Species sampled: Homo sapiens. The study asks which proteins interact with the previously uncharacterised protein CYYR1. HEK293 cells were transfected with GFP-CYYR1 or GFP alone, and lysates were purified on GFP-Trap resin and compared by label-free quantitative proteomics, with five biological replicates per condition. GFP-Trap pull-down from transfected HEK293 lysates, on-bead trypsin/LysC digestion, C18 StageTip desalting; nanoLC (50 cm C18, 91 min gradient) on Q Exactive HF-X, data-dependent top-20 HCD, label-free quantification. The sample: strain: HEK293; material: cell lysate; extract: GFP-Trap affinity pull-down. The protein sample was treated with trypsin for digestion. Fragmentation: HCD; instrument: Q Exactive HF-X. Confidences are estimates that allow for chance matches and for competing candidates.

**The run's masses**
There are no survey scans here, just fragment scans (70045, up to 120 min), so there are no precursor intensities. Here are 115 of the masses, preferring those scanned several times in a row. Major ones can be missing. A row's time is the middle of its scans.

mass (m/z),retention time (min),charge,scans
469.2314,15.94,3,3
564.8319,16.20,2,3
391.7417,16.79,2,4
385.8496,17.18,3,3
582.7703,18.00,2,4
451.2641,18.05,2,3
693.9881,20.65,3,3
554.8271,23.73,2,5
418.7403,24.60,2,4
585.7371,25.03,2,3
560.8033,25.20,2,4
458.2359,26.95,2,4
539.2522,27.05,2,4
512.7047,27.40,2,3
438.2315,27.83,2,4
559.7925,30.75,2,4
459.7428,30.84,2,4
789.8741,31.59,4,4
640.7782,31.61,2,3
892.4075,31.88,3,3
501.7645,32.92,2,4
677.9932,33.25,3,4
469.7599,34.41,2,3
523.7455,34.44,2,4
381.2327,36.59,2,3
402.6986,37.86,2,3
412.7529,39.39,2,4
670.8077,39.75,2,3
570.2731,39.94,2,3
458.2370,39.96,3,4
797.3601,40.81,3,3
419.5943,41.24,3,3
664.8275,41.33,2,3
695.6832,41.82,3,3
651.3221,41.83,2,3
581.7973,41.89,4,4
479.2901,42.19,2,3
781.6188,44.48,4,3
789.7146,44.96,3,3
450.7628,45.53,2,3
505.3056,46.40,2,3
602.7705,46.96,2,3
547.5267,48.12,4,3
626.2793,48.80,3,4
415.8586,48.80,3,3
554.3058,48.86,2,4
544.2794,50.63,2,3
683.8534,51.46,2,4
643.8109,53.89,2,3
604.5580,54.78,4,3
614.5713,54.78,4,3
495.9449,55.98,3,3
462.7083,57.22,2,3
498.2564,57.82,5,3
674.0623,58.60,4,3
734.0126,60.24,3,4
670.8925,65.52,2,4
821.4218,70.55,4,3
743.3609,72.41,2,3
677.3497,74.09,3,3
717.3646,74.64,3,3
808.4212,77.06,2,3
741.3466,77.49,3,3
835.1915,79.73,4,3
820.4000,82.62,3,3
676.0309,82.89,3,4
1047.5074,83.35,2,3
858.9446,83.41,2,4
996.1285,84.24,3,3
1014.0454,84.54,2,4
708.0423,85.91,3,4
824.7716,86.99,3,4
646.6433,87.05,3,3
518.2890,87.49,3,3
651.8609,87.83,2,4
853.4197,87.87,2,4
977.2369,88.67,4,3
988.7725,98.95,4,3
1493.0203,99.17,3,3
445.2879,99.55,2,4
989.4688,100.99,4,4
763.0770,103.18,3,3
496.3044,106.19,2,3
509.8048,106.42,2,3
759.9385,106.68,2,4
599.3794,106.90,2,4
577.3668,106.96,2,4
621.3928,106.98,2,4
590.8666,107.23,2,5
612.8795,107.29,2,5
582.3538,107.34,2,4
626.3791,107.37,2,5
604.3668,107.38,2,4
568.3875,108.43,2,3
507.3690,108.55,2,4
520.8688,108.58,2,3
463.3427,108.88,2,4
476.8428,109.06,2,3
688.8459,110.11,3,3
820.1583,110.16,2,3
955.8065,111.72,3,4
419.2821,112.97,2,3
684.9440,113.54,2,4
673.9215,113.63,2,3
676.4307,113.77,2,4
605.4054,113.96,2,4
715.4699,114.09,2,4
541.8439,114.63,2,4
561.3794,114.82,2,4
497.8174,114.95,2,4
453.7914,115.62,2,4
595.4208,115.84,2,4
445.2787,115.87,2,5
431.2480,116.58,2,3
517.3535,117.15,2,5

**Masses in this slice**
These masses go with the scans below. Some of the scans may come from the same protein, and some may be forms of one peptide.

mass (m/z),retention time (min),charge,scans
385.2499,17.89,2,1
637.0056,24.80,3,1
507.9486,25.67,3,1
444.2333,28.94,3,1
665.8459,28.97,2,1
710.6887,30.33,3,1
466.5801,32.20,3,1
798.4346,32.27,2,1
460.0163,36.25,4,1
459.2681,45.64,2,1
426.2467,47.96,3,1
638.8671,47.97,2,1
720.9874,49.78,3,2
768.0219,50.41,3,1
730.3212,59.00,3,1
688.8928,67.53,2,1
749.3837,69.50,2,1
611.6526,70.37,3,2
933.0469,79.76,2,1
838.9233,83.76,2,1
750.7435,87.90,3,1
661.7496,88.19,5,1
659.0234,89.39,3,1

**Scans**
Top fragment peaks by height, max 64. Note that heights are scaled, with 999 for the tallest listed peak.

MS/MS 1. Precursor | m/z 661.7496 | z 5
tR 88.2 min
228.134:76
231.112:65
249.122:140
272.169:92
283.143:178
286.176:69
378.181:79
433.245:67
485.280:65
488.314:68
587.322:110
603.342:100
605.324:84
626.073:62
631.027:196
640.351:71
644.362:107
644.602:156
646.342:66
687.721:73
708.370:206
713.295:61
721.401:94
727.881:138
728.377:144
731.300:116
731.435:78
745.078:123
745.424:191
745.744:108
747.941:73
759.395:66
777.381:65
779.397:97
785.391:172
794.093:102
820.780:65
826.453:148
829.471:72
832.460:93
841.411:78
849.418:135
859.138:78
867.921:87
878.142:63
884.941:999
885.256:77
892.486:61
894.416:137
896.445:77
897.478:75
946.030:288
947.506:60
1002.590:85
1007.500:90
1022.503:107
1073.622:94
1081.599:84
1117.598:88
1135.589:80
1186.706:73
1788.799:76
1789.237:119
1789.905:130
Assigned peaks: {"488.314": "y_4", "603.342": "y_5", "731.435": "y_6", "1002.590": "y_9", "1073.622": "y_10", "1186.706": "y_11", "946.030": "y_17^2", "631.027": "y_17^3", "687.721": "y_19^3", "1081.599": "y_20^2", "721.401": "y_20^3", "745.078": "y_21^3", "794.093": "y_22^3", "826.453": "y_23^3", "249.122": "b_2", "731.300": "b_6", "231.112": "b_2-H2O", "378.181": "b_3-H2O", "713.295": "b_6-H2O"}
Possible identities:
#1 FTFYDGPPFATGLPHYGHILAGTIKDIVTR (prob. 0.90)

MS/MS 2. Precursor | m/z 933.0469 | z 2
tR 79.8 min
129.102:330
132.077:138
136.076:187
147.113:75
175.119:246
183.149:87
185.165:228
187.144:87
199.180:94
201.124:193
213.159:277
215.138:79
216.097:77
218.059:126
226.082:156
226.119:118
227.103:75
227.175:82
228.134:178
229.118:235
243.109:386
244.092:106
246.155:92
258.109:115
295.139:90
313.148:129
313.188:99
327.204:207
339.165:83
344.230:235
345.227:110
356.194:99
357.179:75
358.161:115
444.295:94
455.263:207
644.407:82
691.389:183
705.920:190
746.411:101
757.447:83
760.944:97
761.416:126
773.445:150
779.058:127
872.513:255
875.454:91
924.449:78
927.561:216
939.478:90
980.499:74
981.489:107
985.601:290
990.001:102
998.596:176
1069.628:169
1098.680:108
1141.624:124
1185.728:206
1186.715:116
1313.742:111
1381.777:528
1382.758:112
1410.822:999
Assigned peaks: {"175.119": "y_1", "246.155": "y_2", "345.227": "y_3", "444.295": "y_4", "644.407": "y_6", "773.445": "y_7", "872.513": "y_8", "985.601": "y_9", "1098.680": "y_10", "1185.728": "y_11", "1410.822": "y_13", "705.920": "y_13^2", "213.159": "b_2", "327.204": "b_3", "455.263": "b_4", "760.944": "y_14-H2O^2", "185.165": "a_2", "295.139": "int PQS-H2O", "313.148": "int PQS", "356.194": "int LNQ"}
Possible identities:
#1 VLNQPQSLLVETVVVAR (prob. 0.99)

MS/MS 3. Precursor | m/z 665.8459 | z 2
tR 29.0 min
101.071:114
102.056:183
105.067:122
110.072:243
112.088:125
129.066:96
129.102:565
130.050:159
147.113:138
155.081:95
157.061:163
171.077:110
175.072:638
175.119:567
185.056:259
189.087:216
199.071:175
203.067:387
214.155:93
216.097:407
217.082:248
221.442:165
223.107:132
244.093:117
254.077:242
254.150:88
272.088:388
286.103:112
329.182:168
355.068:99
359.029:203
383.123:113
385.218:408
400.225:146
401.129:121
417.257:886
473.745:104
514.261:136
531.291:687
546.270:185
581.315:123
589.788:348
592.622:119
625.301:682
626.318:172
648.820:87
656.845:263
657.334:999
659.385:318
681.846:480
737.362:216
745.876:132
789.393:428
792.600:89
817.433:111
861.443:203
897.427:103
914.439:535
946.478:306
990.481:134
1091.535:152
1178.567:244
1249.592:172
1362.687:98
Assigned peaks: {"175.119": "y_1", "417.257": "y_3", "817.433": "y_6", "946.478": "y_7", "473.745": "y_7^2", "385.218": "b_3", "514.261": "b_4", "914.439": "b_7", "400.225": "y_3-NH3", "656.845": "precursor-H2O^2", "657.334": "precursor-NH3^2", "102.056": "imm E", "112.088": "imm R-NH3"}
Possible identities:
#1 RLDEWVDKNR (prob. 0.90)

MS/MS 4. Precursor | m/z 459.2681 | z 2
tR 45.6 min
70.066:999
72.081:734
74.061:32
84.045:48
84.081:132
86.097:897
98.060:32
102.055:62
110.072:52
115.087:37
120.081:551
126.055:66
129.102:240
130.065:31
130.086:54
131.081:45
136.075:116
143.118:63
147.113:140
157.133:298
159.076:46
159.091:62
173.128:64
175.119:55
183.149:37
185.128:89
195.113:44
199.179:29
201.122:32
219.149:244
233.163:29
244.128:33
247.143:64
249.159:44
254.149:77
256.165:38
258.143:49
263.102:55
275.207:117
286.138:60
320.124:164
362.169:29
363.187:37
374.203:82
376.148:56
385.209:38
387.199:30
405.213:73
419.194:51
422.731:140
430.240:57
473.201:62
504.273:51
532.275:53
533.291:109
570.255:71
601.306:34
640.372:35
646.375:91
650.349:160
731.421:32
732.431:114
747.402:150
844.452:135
Assigned peaks: {"147.113": "y_1", "533.291": "y_5", "646.375": "y_6", "159.076": "b_2", "129.102": "y_1-H2O", "130.086": "y_1-NH3", "258.143": "y_5-H2O^2", "254.149": "b_3-H2O", "131.081": "a_2", "74.061": "imm T", "84.045": "imm E-H2O", "84.081": "imm K-NH3", "86.097": "imm L/I", "102.055": "imm E"}
Possible identities:
#1 GTLLGESLK (prob. 0.99)
Likely co-fragmented peptide: VFDGIPPPYDKK, charge 3, m/z 459.25; its peaks: b_2 247.143, y_2 275.207, b_3 362.169, b_4 419.194, b_5 532.275, y_5 650.349, y_6 747.402, y_7 844.452

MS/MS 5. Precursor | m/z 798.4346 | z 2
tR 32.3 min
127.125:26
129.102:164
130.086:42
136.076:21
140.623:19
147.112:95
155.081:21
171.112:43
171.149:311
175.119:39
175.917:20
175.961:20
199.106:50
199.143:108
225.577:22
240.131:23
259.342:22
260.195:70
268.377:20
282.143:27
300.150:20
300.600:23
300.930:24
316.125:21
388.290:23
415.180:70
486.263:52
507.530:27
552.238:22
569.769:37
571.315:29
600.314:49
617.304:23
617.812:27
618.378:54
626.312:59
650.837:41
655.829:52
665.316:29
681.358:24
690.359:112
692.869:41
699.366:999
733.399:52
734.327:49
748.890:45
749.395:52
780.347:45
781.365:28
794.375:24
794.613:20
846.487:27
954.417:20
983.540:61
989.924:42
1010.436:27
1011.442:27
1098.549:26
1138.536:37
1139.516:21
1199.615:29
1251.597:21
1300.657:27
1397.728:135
Assigned peaks: {"147.112": "y_1", "260.195": "y_2", "388.290": "y_3", "618.378": "y_5", "733.399": "y_6", "846.487": "y_7", "983.540": "y_8", "1199.615": "y_10", "600.314": "y_10^2", "1300.657": "y_11", "650.837": "y_11^2", "1397.728": "y_12", "699.366": "y_12^2", "748.890": "y_13^2", "199.143": "b_2", "129.102": "y_1-H2O", "130.086": "y_1-NH3", "690.359": "y_12-H2O^2", "171.149": "a_2", "171.112": "int PT-CO", "199.106": "int PT", "415.180": "int PTTD", "552.238": "int PTTDH", "749.395": "y_13^2 isotope"}
Possible identities:
#1 VVPTTDHIDTEKLK (prob. 0.99)

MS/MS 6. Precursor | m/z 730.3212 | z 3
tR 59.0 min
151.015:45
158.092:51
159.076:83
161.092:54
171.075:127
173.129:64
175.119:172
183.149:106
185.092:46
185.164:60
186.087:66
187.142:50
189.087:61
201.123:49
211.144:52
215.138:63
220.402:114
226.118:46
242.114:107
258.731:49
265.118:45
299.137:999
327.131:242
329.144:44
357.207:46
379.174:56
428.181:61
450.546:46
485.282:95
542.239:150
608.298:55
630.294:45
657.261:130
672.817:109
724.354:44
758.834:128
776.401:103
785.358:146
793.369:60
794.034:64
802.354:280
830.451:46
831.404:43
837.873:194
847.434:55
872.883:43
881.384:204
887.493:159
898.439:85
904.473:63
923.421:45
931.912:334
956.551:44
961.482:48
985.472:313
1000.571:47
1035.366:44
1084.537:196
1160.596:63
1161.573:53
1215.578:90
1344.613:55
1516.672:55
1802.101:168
Assigned peaks: {"175.119": "y_1", "379.174": "y_3", "542.239": "y_4", "657.261": "y_5", "785.358": "y_6", "898.439": "y_7", "985.472": "y_8", "1084.537": "y_9", "1215.578": "y_10", "608.298": "y_10^2", "1344.613": "y_11", "672.817": "y_11^2", "1516.672": "y_13", "758.834": "y_13^2", "802.354": "y_14^2", "837.873": "y_15^2", "881.384": "y_16^2", "931.912": "y_17^2", "327.131": "b_2", "428.181": "b_3", "158.092": "y_1-NH3", "872.883": "y_16-NH3^2", "299.137": "a_2", "159.076": "int SA", "161.092": "int TS-CO", "171.075": "int TS-H2O", "173.129": "int SL-CO", "189.087": "int TS", "201.123": "int SL", "265.118": "int YT"}
Possible identities:
#1 YYTSASGDEMVSLKDYCTR (prob. 0.99)

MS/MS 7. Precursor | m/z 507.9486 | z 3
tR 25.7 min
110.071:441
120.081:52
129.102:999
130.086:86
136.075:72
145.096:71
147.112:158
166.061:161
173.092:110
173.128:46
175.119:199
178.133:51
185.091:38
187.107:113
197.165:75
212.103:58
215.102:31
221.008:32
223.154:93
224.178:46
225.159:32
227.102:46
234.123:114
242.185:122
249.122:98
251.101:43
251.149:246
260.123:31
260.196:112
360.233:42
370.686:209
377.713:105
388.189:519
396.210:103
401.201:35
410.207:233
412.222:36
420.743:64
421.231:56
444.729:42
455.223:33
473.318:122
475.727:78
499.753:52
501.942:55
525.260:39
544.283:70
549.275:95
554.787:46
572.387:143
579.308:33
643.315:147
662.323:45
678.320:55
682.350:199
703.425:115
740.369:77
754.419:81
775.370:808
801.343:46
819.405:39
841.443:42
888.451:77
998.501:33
Assigned peaks: {"175.119": "y_1", "360.233": "y_3", "473.318": "y_4", "572.387": "y_5", "703.425": "y_6", "420.743": "y_7^2", "682.350": "b_6", "819.405": "b_7", "410.207": "b_7^2", "475.727": "b_8^2", "525.260": "b_9^2", "401.201": "b_7-H2O^2", "501.942": "precursor-H2O^3", "110.071": "imm H"}
Possible identities:
#1 LRAEPDHMVLGKR (prob. 0.98)

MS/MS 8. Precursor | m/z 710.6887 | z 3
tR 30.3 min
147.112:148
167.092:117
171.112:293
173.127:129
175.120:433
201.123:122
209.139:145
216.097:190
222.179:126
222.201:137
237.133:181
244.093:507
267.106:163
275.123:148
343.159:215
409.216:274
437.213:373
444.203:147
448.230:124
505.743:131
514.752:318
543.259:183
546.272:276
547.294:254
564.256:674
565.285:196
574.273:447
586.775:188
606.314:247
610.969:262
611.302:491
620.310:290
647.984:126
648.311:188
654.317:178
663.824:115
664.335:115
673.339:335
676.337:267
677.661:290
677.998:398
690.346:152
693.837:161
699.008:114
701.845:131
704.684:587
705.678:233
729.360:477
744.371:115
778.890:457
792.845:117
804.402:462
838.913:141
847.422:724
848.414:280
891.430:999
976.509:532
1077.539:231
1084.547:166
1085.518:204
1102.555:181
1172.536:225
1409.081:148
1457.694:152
Assigned peaks: {"175.120": "y_1", "448.230": "y_4", "547.294": "y_5", "676.337": "y_6", "804.402": "y_7", "891.430": "y_8", "514.752": "y_9^2", "1085.518": "y_10", "543.259": "y_10^2", "1172.536": "y_11", "586.775": "y_11^2", "693.837": "y_13^2", "1457.694": "y_14", "729.360": "y_14^2", "778.890": "y_15^2", "847.422": "y_16^2", "610.969": "y_17^3", "677.661": "y_19^3", "171.112": "b_2", "437.213": "b_4", "574.273": "b_5", "673.339": "b_6", "744.371": "b_7", "1102.555": "b_11", "620.310": "b_12^2", "663.824": "b_13^2", "505.743": "y_9-H2O^2", "838.913": "y_16-NH3^2", "1084.547": "b_11-H2O", "611.302": "b_12-H2O^2", "409.216": "a_4", "546.272": "a_5", "704.684": "precursor-H2O^3", "173.127": "int LS-CO", "201.123": "int LS", "209.139": "int HV-CO", "216.097": "int SQ", "237.133": "int HV", "267.106": "int EH", "275.123": "int HH", "677.998": "y_19^3 isotope"}
Possible identities:
#1 VAEHHVATLSGHSQEVCGLR (prob. 0.99)

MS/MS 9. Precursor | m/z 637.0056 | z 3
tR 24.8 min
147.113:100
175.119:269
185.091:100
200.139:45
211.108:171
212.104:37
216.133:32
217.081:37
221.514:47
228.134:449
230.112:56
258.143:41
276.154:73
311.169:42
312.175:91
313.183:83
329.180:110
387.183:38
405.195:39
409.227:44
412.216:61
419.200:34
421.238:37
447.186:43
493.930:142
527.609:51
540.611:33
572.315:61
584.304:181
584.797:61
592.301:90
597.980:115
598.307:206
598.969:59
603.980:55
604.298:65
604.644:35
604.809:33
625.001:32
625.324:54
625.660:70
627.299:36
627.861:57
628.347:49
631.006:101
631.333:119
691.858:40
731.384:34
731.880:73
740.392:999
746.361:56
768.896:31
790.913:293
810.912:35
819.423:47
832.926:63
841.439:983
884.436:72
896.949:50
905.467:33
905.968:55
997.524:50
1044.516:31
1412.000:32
Assigned peaks: {"175.119": "y_1", "312.175": "y_2", "409.227": "y_3", "421.238": "y_6^2", "584.304": "y_10^2", "691.858": "y_12^2", "740.392": "y_13^2", "790.913": "y_14^2", "527.609": "y_14^3", "841.439": "y_15^2", "905.467": "y_16^2", "603.980": "y_16^3", "228.134": "b_2", "329.180": "b_3", "731.384": "y_13-H2O^2", "731.880": "y_13-NH3^2", "832.926": "y_15-NH3^2", "896.949": "y_16-NH3^2", "211.108": "b_2-NH3", "311.169": "b_3-H2O", "412.216": "b_4-H2O", "604.298": "b_12-NH3^2", "200.139": "a_2", "631.006": "precursor-H2O^3", "631.333": "precursor-NH3^3", "185.091": "int PS", "212.104": "int PGG", "216.133": "int SK", "230.112": "int QT", "313.183": "int PSK", "387.183": "int TTPS", "905.968": "y_16^2 isotope"}
Possible identities:
#1 VQTTPSKPGGDRYIPHR (prob. 0.99)

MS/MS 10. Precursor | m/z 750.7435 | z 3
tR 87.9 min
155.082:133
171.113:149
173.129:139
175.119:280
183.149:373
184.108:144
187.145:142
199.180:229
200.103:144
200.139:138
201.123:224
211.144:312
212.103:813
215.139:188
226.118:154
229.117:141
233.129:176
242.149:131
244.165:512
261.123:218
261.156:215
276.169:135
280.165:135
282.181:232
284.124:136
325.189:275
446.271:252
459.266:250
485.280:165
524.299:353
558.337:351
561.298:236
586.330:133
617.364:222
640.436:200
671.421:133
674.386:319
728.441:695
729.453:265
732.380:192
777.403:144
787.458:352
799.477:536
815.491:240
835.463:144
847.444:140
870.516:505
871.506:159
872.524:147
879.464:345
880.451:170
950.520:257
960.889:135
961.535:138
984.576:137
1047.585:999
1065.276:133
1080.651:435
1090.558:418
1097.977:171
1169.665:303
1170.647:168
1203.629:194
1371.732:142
Assigned peaks: {"261.156": "y_2", "446.271": "y_4", "561.298": "y_5", "674.386": "y_6", "787.458": "y_7", "950.520": "y_8", "1047.585": "y_9", "524.299": "y_9^2", "276.169": "b_2", "617.364": "b_5", "732.380": "b_6", "879.464": "b_7", "1090.558": "b_9", "1203.629": "b_10", "325.189": "int PNL"}
Possible identities:
#1 FKLDLDFPNLPYLLDGKNK (prob. 0.99)

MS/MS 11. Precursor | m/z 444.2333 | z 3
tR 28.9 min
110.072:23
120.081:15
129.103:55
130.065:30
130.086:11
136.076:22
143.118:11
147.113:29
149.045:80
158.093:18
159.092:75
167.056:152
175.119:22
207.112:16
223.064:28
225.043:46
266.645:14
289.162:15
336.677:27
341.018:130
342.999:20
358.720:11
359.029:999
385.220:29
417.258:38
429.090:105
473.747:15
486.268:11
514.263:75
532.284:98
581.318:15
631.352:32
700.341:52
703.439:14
Same neutral mass as scan 3, at another charge and at about the same time. Shared peaks include that scan's b_3, b_4, y_1 and y_3.
Assigned peaks: {"175.119": "y_1", "289.162": "y_2", "417.258": "y_3", "532.284": "y_4", "266.645": "y_4^2", "631.352": "y_5", "385.220": "b_3", "514.263": "b_4", "700.341": "b_5", "158.093": "y_1-NH3", "486.268": "a_4", "159.092": "imm W"}
Possible identities:
#1 RLDEWVDKNR (prob. 0.99)

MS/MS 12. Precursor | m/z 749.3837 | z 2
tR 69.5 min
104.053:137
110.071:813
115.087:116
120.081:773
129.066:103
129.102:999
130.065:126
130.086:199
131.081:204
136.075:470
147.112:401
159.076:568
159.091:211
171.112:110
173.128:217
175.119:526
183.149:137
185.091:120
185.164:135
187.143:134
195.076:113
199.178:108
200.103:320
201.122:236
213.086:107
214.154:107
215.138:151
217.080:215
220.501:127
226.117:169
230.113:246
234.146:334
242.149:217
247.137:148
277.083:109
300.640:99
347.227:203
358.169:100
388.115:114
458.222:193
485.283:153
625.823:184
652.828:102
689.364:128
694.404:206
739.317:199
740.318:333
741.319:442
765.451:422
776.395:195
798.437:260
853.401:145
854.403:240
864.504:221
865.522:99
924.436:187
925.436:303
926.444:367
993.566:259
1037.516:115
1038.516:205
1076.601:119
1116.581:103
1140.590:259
Assigned peaks: {"147.112": "y_1", "234.146": "y_2", "347.227": "y_3", "694.404": "y_6", "765.451": "y_7", "864.504": "y_8", "993.566": "y_9", "1140.590": "y_10", "159.076": "b_2", "230.113": "b_3", "358.169": "b_4", "129.102": "y_1-H2O", "130.086": "y_1-NH3", "625.823": "y_11-H2O^2", "131.081": "a_2", "104.053": "imm M", "120.081": "imm F"}
Possible identities:
#1 SAAQM[Oxidation]EVASFLLSK (prob. 0.99)

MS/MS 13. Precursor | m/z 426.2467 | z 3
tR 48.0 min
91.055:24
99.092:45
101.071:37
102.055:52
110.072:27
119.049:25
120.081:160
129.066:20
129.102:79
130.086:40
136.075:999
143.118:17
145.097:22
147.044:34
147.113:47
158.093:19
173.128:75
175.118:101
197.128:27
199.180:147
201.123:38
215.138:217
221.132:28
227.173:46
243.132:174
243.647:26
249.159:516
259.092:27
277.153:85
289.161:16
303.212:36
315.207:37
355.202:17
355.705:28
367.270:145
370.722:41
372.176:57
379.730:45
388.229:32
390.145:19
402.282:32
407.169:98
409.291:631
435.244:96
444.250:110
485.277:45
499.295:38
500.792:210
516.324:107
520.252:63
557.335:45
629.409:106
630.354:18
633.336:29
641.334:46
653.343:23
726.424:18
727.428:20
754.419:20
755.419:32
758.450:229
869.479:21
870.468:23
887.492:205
Assigned peaks: {"147.113": "y_1", "303.212": "y_2", "402.282": "y_3", "516.324": "y_4", "629.409": "y_5", "315.207": "y_5^2", "758.450": "y_6", "379.730": "y_6^2", "887.492": "y_7", "444.250": "y_7^2", "500.792": "y_8^2", "557.335": "y_9^2", "277.153": "b_2", "129.102": "y_1-H2O", "130.086": "y_1-NH3", "499.295": "y_4-NH3", "370.722": "y_6-H2O^2", "869.479": "y_7-H2O", "870.468": "y_7-NH3", "435.244": "y_7-H2O^2", "249.159": "a_2", "199.180": "int II-CO", "215.138": "int IE-CO", "227.173": "int II", "243.132": "int IE", "259.092": "int EE", "372.176": "int IEE", "102.055": "imm E", "136.075": "imm Y"}
Possible identities:
#1 YIIEELNVRK (prob. 0.99)
Likely co-fragmented peptide: GDRIAQLICER, charge 3, m/z 425.23; its peaks: y_1 175.118, y_3 407.169, y_4 520.252, y_5 633.336, b_6 641.334, b_7 754.419

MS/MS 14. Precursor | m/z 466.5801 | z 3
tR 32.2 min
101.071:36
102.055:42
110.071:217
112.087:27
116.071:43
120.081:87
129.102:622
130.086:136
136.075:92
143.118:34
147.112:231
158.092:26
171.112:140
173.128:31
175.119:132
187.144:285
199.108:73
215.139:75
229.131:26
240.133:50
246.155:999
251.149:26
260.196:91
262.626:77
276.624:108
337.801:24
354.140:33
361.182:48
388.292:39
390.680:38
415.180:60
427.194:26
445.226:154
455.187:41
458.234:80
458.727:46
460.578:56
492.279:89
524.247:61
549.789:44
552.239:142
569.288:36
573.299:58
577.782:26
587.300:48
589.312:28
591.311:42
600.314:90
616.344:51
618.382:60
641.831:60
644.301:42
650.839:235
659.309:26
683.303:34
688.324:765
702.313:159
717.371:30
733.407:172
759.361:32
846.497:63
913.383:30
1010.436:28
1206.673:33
Relative to scan 5, this peptide measures about 198.14 Da lighter. Shared peaks include scan 5's y_1, y_2, y_3, y_5, y_6, y_7, y_10^2 and y_11^2.
Assigned peaks: {"147.112": "y_1", "260.196": "y_2", "388.292": "y_3", "618.382": "y_5", "733.407": "y_6", "846.497": "y_7", "492.279": "y_8^2", "549.789": "y_9^2", "600.314": "y_10^2", "650.839": "y_11^2", "199.108": "b_2", "415.180": "b_4", "552.239": "b_5", "276.624": "b_5^2", "390.680": "b_7^2", "1010.436": "b_9", "129.102": "y_1-H2O", "130.086": "y_1-NH3", "591.311": "y_10-H2O^2", "641.831": "y_11-H2O^2", "171.112": "a_2", "524.247": "a_5", "460.578": "precursor-H2O^3", "354.140": "int TDH", "455.187": "int TTDH", "102.055": "imm E", "110.071": "imm H"}
Possible identities:
#1 PTTDHIDTEKLK (prob. 0.99)

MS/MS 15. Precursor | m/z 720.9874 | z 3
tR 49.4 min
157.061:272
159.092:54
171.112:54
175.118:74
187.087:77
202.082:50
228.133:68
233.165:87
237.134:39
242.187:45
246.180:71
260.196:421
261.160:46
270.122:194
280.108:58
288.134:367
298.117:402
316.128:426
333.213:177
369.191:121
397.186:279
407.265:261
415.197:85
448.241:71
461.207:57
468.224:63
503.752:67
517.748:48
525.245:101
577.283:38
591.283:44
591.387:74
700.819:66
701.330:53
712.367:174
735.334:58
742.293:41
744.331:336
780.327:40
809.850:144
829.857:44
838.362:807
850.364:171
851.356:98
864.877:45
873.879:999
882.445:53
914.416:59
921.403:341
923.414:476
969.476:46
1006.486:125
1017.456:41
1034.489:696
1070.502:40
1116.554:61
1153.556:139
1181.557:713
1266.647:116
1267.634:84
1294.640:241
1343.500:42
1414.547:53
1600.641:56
Assigned peaks: none
Possible identities: no confident match

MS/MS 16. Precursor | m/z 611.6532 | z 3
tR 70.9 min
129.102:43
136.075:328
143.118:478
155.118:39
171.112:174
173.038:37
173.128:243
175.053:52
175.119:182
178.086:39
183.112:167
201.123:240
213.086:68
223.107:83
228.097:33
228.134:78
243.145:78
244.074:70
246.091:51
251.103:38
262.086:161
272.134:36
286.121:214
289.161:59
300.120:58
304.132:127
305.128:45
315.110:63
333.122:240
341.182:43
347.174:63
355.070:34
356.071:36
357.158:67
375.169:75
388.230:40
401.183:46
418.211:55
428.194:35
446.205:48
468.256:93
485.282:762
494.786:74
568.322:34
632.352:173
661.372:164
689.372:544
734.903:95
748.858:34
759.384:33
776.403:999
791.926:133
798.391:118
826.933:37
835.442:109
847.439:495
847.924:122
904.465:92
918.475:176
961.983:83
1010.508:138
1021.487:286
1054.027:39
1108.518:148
Assigned peaks: {"175.119": "y_1", "494.786": "y_8^2", "568.322": "y_9^2", "661.372": "y_11^2", "734.903": "y_12^2", "791.926": "y_13^2", "835.442": "y_14^2", "251.103": "b_2", "826.933": "y_14-NH3^2", "223.107": "a_2", "136.075": "imm Y"}
Possible identities:
#1 YSNFVSFPLYLNGRR (prob. 0.90)

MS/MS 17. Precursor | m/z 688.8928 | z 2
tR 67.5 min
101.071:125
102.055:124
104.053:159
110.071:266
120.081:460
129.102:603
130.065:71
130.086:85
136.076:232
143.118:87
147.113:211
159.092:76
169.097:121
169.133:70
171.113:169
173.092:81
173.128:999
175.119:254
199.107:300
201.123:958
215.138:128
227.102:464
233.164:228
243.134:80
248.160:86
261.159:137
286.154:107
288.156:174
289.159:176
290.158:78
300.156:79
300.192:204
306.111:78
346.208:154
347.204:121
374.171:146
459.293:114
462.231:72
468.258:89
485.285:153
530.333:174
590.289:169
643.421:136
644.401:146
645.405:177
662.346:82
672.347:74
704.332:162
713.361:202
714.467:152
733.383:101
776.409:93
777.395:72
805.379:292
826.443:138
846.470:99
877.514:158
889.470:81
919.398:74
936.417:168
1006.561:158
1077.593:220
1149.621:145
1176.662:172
Assigned peaks: {"147.113": "y_1", "346.208": "y_3", "459.293": "y_4", "530.333": "y_5", "877.514": "y_8", "1006.561": "y_9", "1077.593": "y_10", "1176.662": "y_11", "201.123": "b_2", "300.192": "b_3", "129.102": "y_1-H2O", "130.086": "y_1-NH3", "173.128": "a_2", "300.156": "int VAE", "101.071": "imm Q", "102.055": "imm E", "136.076": "imm Y"}
Possible identities:
#1 TVVAEYAIALAQK (prob. 0.99)

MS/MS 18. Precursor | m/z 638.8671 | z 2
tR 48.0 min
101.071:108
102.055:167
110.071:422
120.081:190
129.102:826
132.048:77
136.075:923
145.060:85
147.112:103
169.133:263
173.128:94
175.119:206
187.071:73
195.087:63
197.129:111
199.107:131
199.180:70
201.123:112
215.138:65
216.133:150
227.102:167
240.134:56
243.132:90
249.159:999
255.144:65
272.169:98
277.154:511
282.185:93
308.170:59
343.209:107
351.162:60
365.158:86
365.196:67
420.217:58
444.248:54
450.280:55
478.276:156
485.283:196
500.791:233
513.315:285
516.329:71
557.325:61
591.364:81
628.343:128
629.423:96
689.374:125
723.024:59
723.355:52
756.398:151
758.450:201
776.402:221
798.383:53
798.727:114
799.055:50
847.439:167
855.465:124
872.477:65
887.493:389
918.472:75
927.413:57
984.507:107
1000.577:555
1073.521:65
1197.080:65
Same neutral mass as scan 13, at another charge and at about the same time. Shared peaks include that scan's b_2, y_1, y_4, y_6, y_7, y_7^2 and y_8^2.
Assigned peaks: {"147.112": "y_1", "516.329": "y_4", "758.450": "y_6", "887.493": "y_7", "444.248": "y_7^2", "1000.577": "y_8", "500.791": "y_8^2", "277.154": "b_2", "129.102": "y_1-H2O", "249.159": "a_2", "102.055": "imm E", "136.075": "imm Y"}
Possible identities:
#1 YIIEELNVRK (prob. 0.99)

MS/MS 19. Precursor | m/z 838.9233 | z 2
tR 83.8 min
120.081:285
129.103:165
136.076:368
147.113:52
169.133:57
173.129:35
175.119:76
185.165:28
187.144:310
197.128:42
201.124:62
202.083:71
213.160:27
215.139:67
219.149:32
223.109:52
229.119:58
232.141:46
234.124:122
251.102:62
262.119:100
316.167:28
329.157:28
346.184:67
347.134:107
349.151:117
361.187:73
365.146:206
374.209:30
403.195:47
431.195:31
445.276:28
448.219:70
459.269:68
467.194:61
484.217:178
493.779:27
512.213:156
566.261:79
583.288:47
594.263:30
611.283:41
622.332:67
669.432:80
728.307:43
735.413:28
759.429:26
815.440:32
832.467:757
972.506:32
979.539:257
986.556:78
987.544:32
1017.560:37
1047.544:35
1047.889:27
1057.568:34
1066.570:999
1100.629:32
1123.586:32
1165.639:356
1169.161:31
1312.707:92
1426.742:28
Assigned peaks: {"175.119": "y_1", "232.141": "y_2", "346.184": "y_3", "459.269": "y_4", "622.332": "y_5", "735.413": "y_6", "832.467": "y_7", "979.539": "y_8", "1066.570": "y_9", "1165.639": "y_10", "1312.707": "y_11", "1426.742": "y_12", "251.102": "b_2", "365.146": "b_3", "512.213": "b_4", "611.283": "b_5", "329.157": "y_3-NH3", "815.440": "y_7-NH3", "347.134": "b_3-H2O", "594.263": "b_5-NH3", "223.109": "a_2", "484.217": "a_4", "583.288": "a_5", "202.083": "int SN", "234.124": "int NF-CO", "262.119": "int NF", "349.151": "int SNF", "361.187": "int NFV", "374.209": "int PLY", "448.219": "int SNFV", "120.081": "imm F", "136.076": "imm Y"}
Possible identities:
#1 YSNFVSFPLYLNGR (prob. 0.99)

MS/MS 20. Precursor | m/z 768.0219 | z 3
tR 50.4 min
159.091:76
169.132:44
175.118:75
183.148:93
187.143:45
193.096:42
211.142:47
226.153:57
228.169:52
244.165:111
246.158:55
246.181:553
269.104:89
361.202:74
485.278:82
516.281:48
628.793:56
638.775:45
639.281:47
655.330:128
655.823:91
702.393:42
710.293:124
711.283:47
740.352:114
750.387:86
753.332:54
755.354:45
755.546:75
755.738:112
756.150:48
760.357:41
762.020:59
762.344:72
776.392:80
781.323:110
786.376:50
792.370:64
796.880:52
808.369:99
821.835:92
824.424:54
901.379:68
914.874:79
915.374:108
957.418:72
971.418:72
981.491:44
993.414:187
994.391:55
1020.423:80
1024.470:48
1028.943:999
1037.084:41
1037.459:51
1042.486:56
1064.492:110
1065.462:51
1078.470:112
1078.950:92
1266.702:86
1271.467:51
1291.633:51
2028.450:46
Assigned peaks: {"246.181": "y_2", "361.202": "y_3", "516.281": "y_8^2", "655.330": "y_10^2", "796.880": "y_13^2", "710.293": "b_6", "781.323": "b_7", "993.414": "b_9", "1271.467": "b_11", "821.835": "b_14^2", "914.874": "b_15^2", "971.418": "b_16^2", "1028.943": "b_17^2", "1078.470": "b_18^2", "228.169": "y_2-H2O", "1291.633": "y_10-H2O", "1064.492": "y_18-H2O^2", "1020.423": "b_17-NH3^2", "753.332": "a_7", "762.020": "precursor-H2O^3", "762.344": "precursor-NH3^3", "159.091": "imm W", "915.374": "b_15^2 isotope"}
Possible identities:
#1 RYTCGEAPDYDRSQWLDVK (prob. 0.99)

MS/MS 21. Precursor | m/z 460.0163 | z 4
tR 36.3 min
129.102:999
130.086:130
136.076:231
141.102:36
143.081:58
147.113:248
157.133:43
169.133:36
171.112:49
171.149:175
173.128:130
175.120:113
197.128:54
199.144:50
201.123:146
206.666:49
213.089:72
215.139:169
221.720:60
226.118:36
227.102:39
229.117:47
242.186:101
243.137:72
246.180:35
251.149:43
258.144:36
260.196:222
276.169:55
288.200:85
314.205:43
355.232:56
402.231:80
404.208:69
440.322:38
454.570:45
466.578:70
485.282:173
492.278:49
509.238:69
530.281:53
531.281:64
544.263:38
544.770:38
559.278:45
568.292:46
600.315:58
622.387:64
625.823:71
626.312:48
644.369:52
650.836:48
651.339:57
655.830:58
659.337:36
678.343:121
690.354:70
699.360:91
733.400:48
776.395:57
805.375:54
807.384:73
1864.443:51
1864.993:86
Relative to scan 5, the neutral mass is about 241.18 Da heavier. Shared peaks include scan 5's y_1, y_2, y_6, y_10^2, y_11^2 and y_12^2. Moved by the same mass: that scan's b_2 to 440.322 (b_4 here).
Assigned peaks: {"147.113": "y_1", "260.196": "y_2", "733.400": "y_6", "492.278": "y_8^2", "600.315": "y_10^2", "650.836": "y_11^2", "699.360": "y_12^2", "466.578": "y_12^3", "242.186": "b_2", "440.322": "b_4", "129.102": "y_1-H2O", "130.086": "y_1-NH3", "690.354": "y_12-H2O^2", "651.339": "y_11^2 isotope"}
Possible identities:
#1 LKVVPTTDHIDTEKLK (prob. 0.99)

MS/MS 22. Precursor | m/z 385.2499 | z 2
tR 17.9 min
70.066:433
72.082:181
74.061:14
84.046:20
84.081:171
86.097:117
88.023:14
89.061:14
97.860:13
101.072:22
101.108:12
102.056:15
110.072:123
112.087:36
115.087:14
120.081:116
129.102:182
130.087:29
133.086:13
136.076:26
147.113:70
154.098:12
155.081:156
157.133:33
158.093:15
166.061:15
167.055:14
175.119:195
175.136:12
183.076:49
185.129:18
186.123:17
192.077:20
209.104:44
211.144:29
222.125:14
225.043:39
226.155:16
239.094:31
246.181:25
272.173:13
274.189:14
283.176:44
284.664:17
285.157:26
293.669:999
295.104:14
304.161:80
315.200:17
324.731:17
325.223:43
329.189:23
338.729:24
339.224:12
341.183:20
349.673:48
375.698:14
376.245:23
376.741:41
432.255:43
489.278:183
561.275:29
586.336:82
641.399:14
Assigned peaks: {"147.113": "y_1", "315.200": "y_3", "641.399": "y_6", "129.102": "y_1-H2O", "130.087": "y_1-NH3", "101.108": "a_1", "376.245": "precursor-H2O^2", "376.741": "precursor-NH3^2", "70.066": "imm P", "72.082": "imm V", "84.081": "imm K-NH3", "86.097": "imm L/I"}
Possible identities:
#1 KLVNPAK (prob. 0.40)

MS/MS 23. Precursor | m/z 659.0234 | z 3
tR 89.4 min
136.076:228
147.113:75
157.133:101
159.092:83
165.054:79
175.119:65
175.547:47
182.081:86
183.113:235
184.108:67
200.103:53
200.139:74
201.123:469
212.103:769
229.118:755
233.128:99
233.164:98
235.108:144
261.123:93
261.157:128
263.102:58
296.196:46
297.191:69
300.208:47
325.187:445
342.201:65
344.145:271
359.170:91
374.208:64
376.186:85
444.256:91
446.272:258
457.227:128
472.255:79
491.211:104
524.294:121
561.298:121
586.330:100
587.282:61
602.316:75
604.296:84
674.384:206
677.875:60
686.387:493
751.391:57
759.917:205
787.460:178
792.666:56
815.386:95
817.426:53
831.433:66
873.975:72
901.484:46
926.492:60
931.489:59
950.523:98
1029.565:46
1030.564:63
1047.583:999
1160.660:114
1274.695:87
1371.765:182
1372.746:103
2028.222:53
Against scan 10, the neutral mass is about 275.16 Da lighter. The peaks in common include that scan's y_2, y_4, y_5, y_6, y_7, y_8, y_9 and y_9^2. Moved by the same mass: that scan's b_5 to 342.201 (b_3 here), b_6 to 457.227 (b_4 here), b_7 to 604.296 (b_5 here), b_9 to 815.386 (b_7 here).
Assigned peaks: {"147.113": "y_1", "261.157": "y_2", "446.272": "y_4", "561.298": "y_5", "674.384": "y_6", "787.460": "y_7", "950.523": "y_8", "1047.583": "y_9", "524.294": "y_9^2", "1160.660": "y_10", "1274.695": "y_11", "1371.765": "y_12", "686.387": "y_12^2", "759.917": "y_13^2", "817.426": "y_14^2", "873.975": "y_15^2", "931.489": "y_16^2", "229.118": "b_2", "342.201": "b_3", "457.227": "b_4", "604.296": "b_5", "815.386": "b_7", "1029.565": "y_9-H2O", "1030.564": "y_9-NH3", "677.875": "y_12-NH3^2", "751.391": "y_13-NH3^2", "201.123": "a_2", "184.108": "int PN-CO", "212.103": "int PN", "233.128": "int PY-CO", "235.108": "int DF-CO", "261.123": "int PY", "263.102": "int DF", "325.187": "int PNL", "344.145": "int DLD", "359.170": "int FPN", "374.208": "int LPY", "376.186": "int LDF", "472.255": "int FPNL", "491.211": "int DLDF", "602.316": "int PYLLD", "136.076": "imm Y"}
Possible identities:
#1 LDLDFPNLPYLLDGKNK (prob. 0.99)

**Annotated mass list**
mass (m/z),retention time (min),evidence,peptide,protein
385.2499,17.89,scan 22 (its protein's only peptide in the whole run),KLVNPAK (only a guess),"MPND, if the peptide is right (rests on one peptide)"
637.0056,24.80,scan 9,VQTTPSKPGGDRYIPHR,CDC20
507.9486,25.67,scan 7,LRAEPDHMVLGKR,IARS1
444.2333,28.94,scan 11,RLDEWVDKNR,KAT8
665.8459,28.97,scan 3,RLDEWVDKNR,KAT8
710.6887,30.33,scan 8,VAEHHVATLSGHSQEVCGLR,CDC20
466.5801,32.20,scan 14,PTTDHIDTEKLK,TIPRL
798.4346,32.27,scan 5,VVPTTDHIDTEKLK,TIPRL
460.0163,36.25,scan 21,LKVVPTTDHIDTEKLK,TIPRL
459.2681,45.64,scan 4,GTLLGESLK,TIPRL
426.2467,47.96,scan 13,YIIEELNVRK,IARS1
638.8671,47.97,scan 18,YIIEELNVRK,IARS1
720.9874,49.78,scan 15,no label,-
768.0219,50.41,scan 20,RYTCGEAPDYDRSQWLDVK,GSTM3
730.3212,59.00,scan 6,YYTSASGDEMVSLKDYCTR,HSP90AA1
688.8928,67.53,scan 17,TVVAEYAIALAQK,SKIC2
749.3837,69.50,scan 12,SAAQM[Oxidation]EVASFLLSK,CDC20
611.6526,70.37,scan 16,YSNFVSFPLYLNGRR,TRAP1
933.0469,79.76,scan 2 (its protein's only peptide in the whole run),VLNQPQSLLVETVVVAR,NAA80 (rests on one peptide)
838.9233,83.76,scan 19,YSNFVSFPLYLNGR,TRAP1
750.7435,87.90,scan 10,FKLDLDFPNLPYLLDGKNK,GSTM3
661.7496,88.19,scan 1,FTFYDGPPFATGLPHYGHILAGTIKDIVTR,IARS1
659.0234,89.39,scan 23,LDLDFPNLPYLLDGKNK,GSTM3

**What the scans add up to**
- Scans 1, 7, 13 and 18: 3 peptides of Isoleucine--tRNA ligase, cytoplasmic (IARS1, P41252). These scans cover residues 41-70, 869-878 and 892-904 of its 1262 residues.
- Scans 4, 5, 14 and 21: 4 peptides of TIP41-like protein (TIPRL, O75663). These scans cover residues 118-142 of its 272 residues.
- Scans 8, 9 and 12: 3 peptides of Cell division cycle protein 20 homolog (CDC20, Q12834). These scans cover residues 67-97 and 297-316 of its 499 residues.
- Scans 10, 20 and 23: 3 peptides of Glutathione S-transferase Mu 3 (GSTM3, P21266). These scans cover residues 36-73 of its 225 residues.
- Scans 16 and 19: 2 peptides of Heat shock protein 75 kDa, mitochondrial (TRAP1, Q12931). These scans cover residues 277-291 of its 704 residues.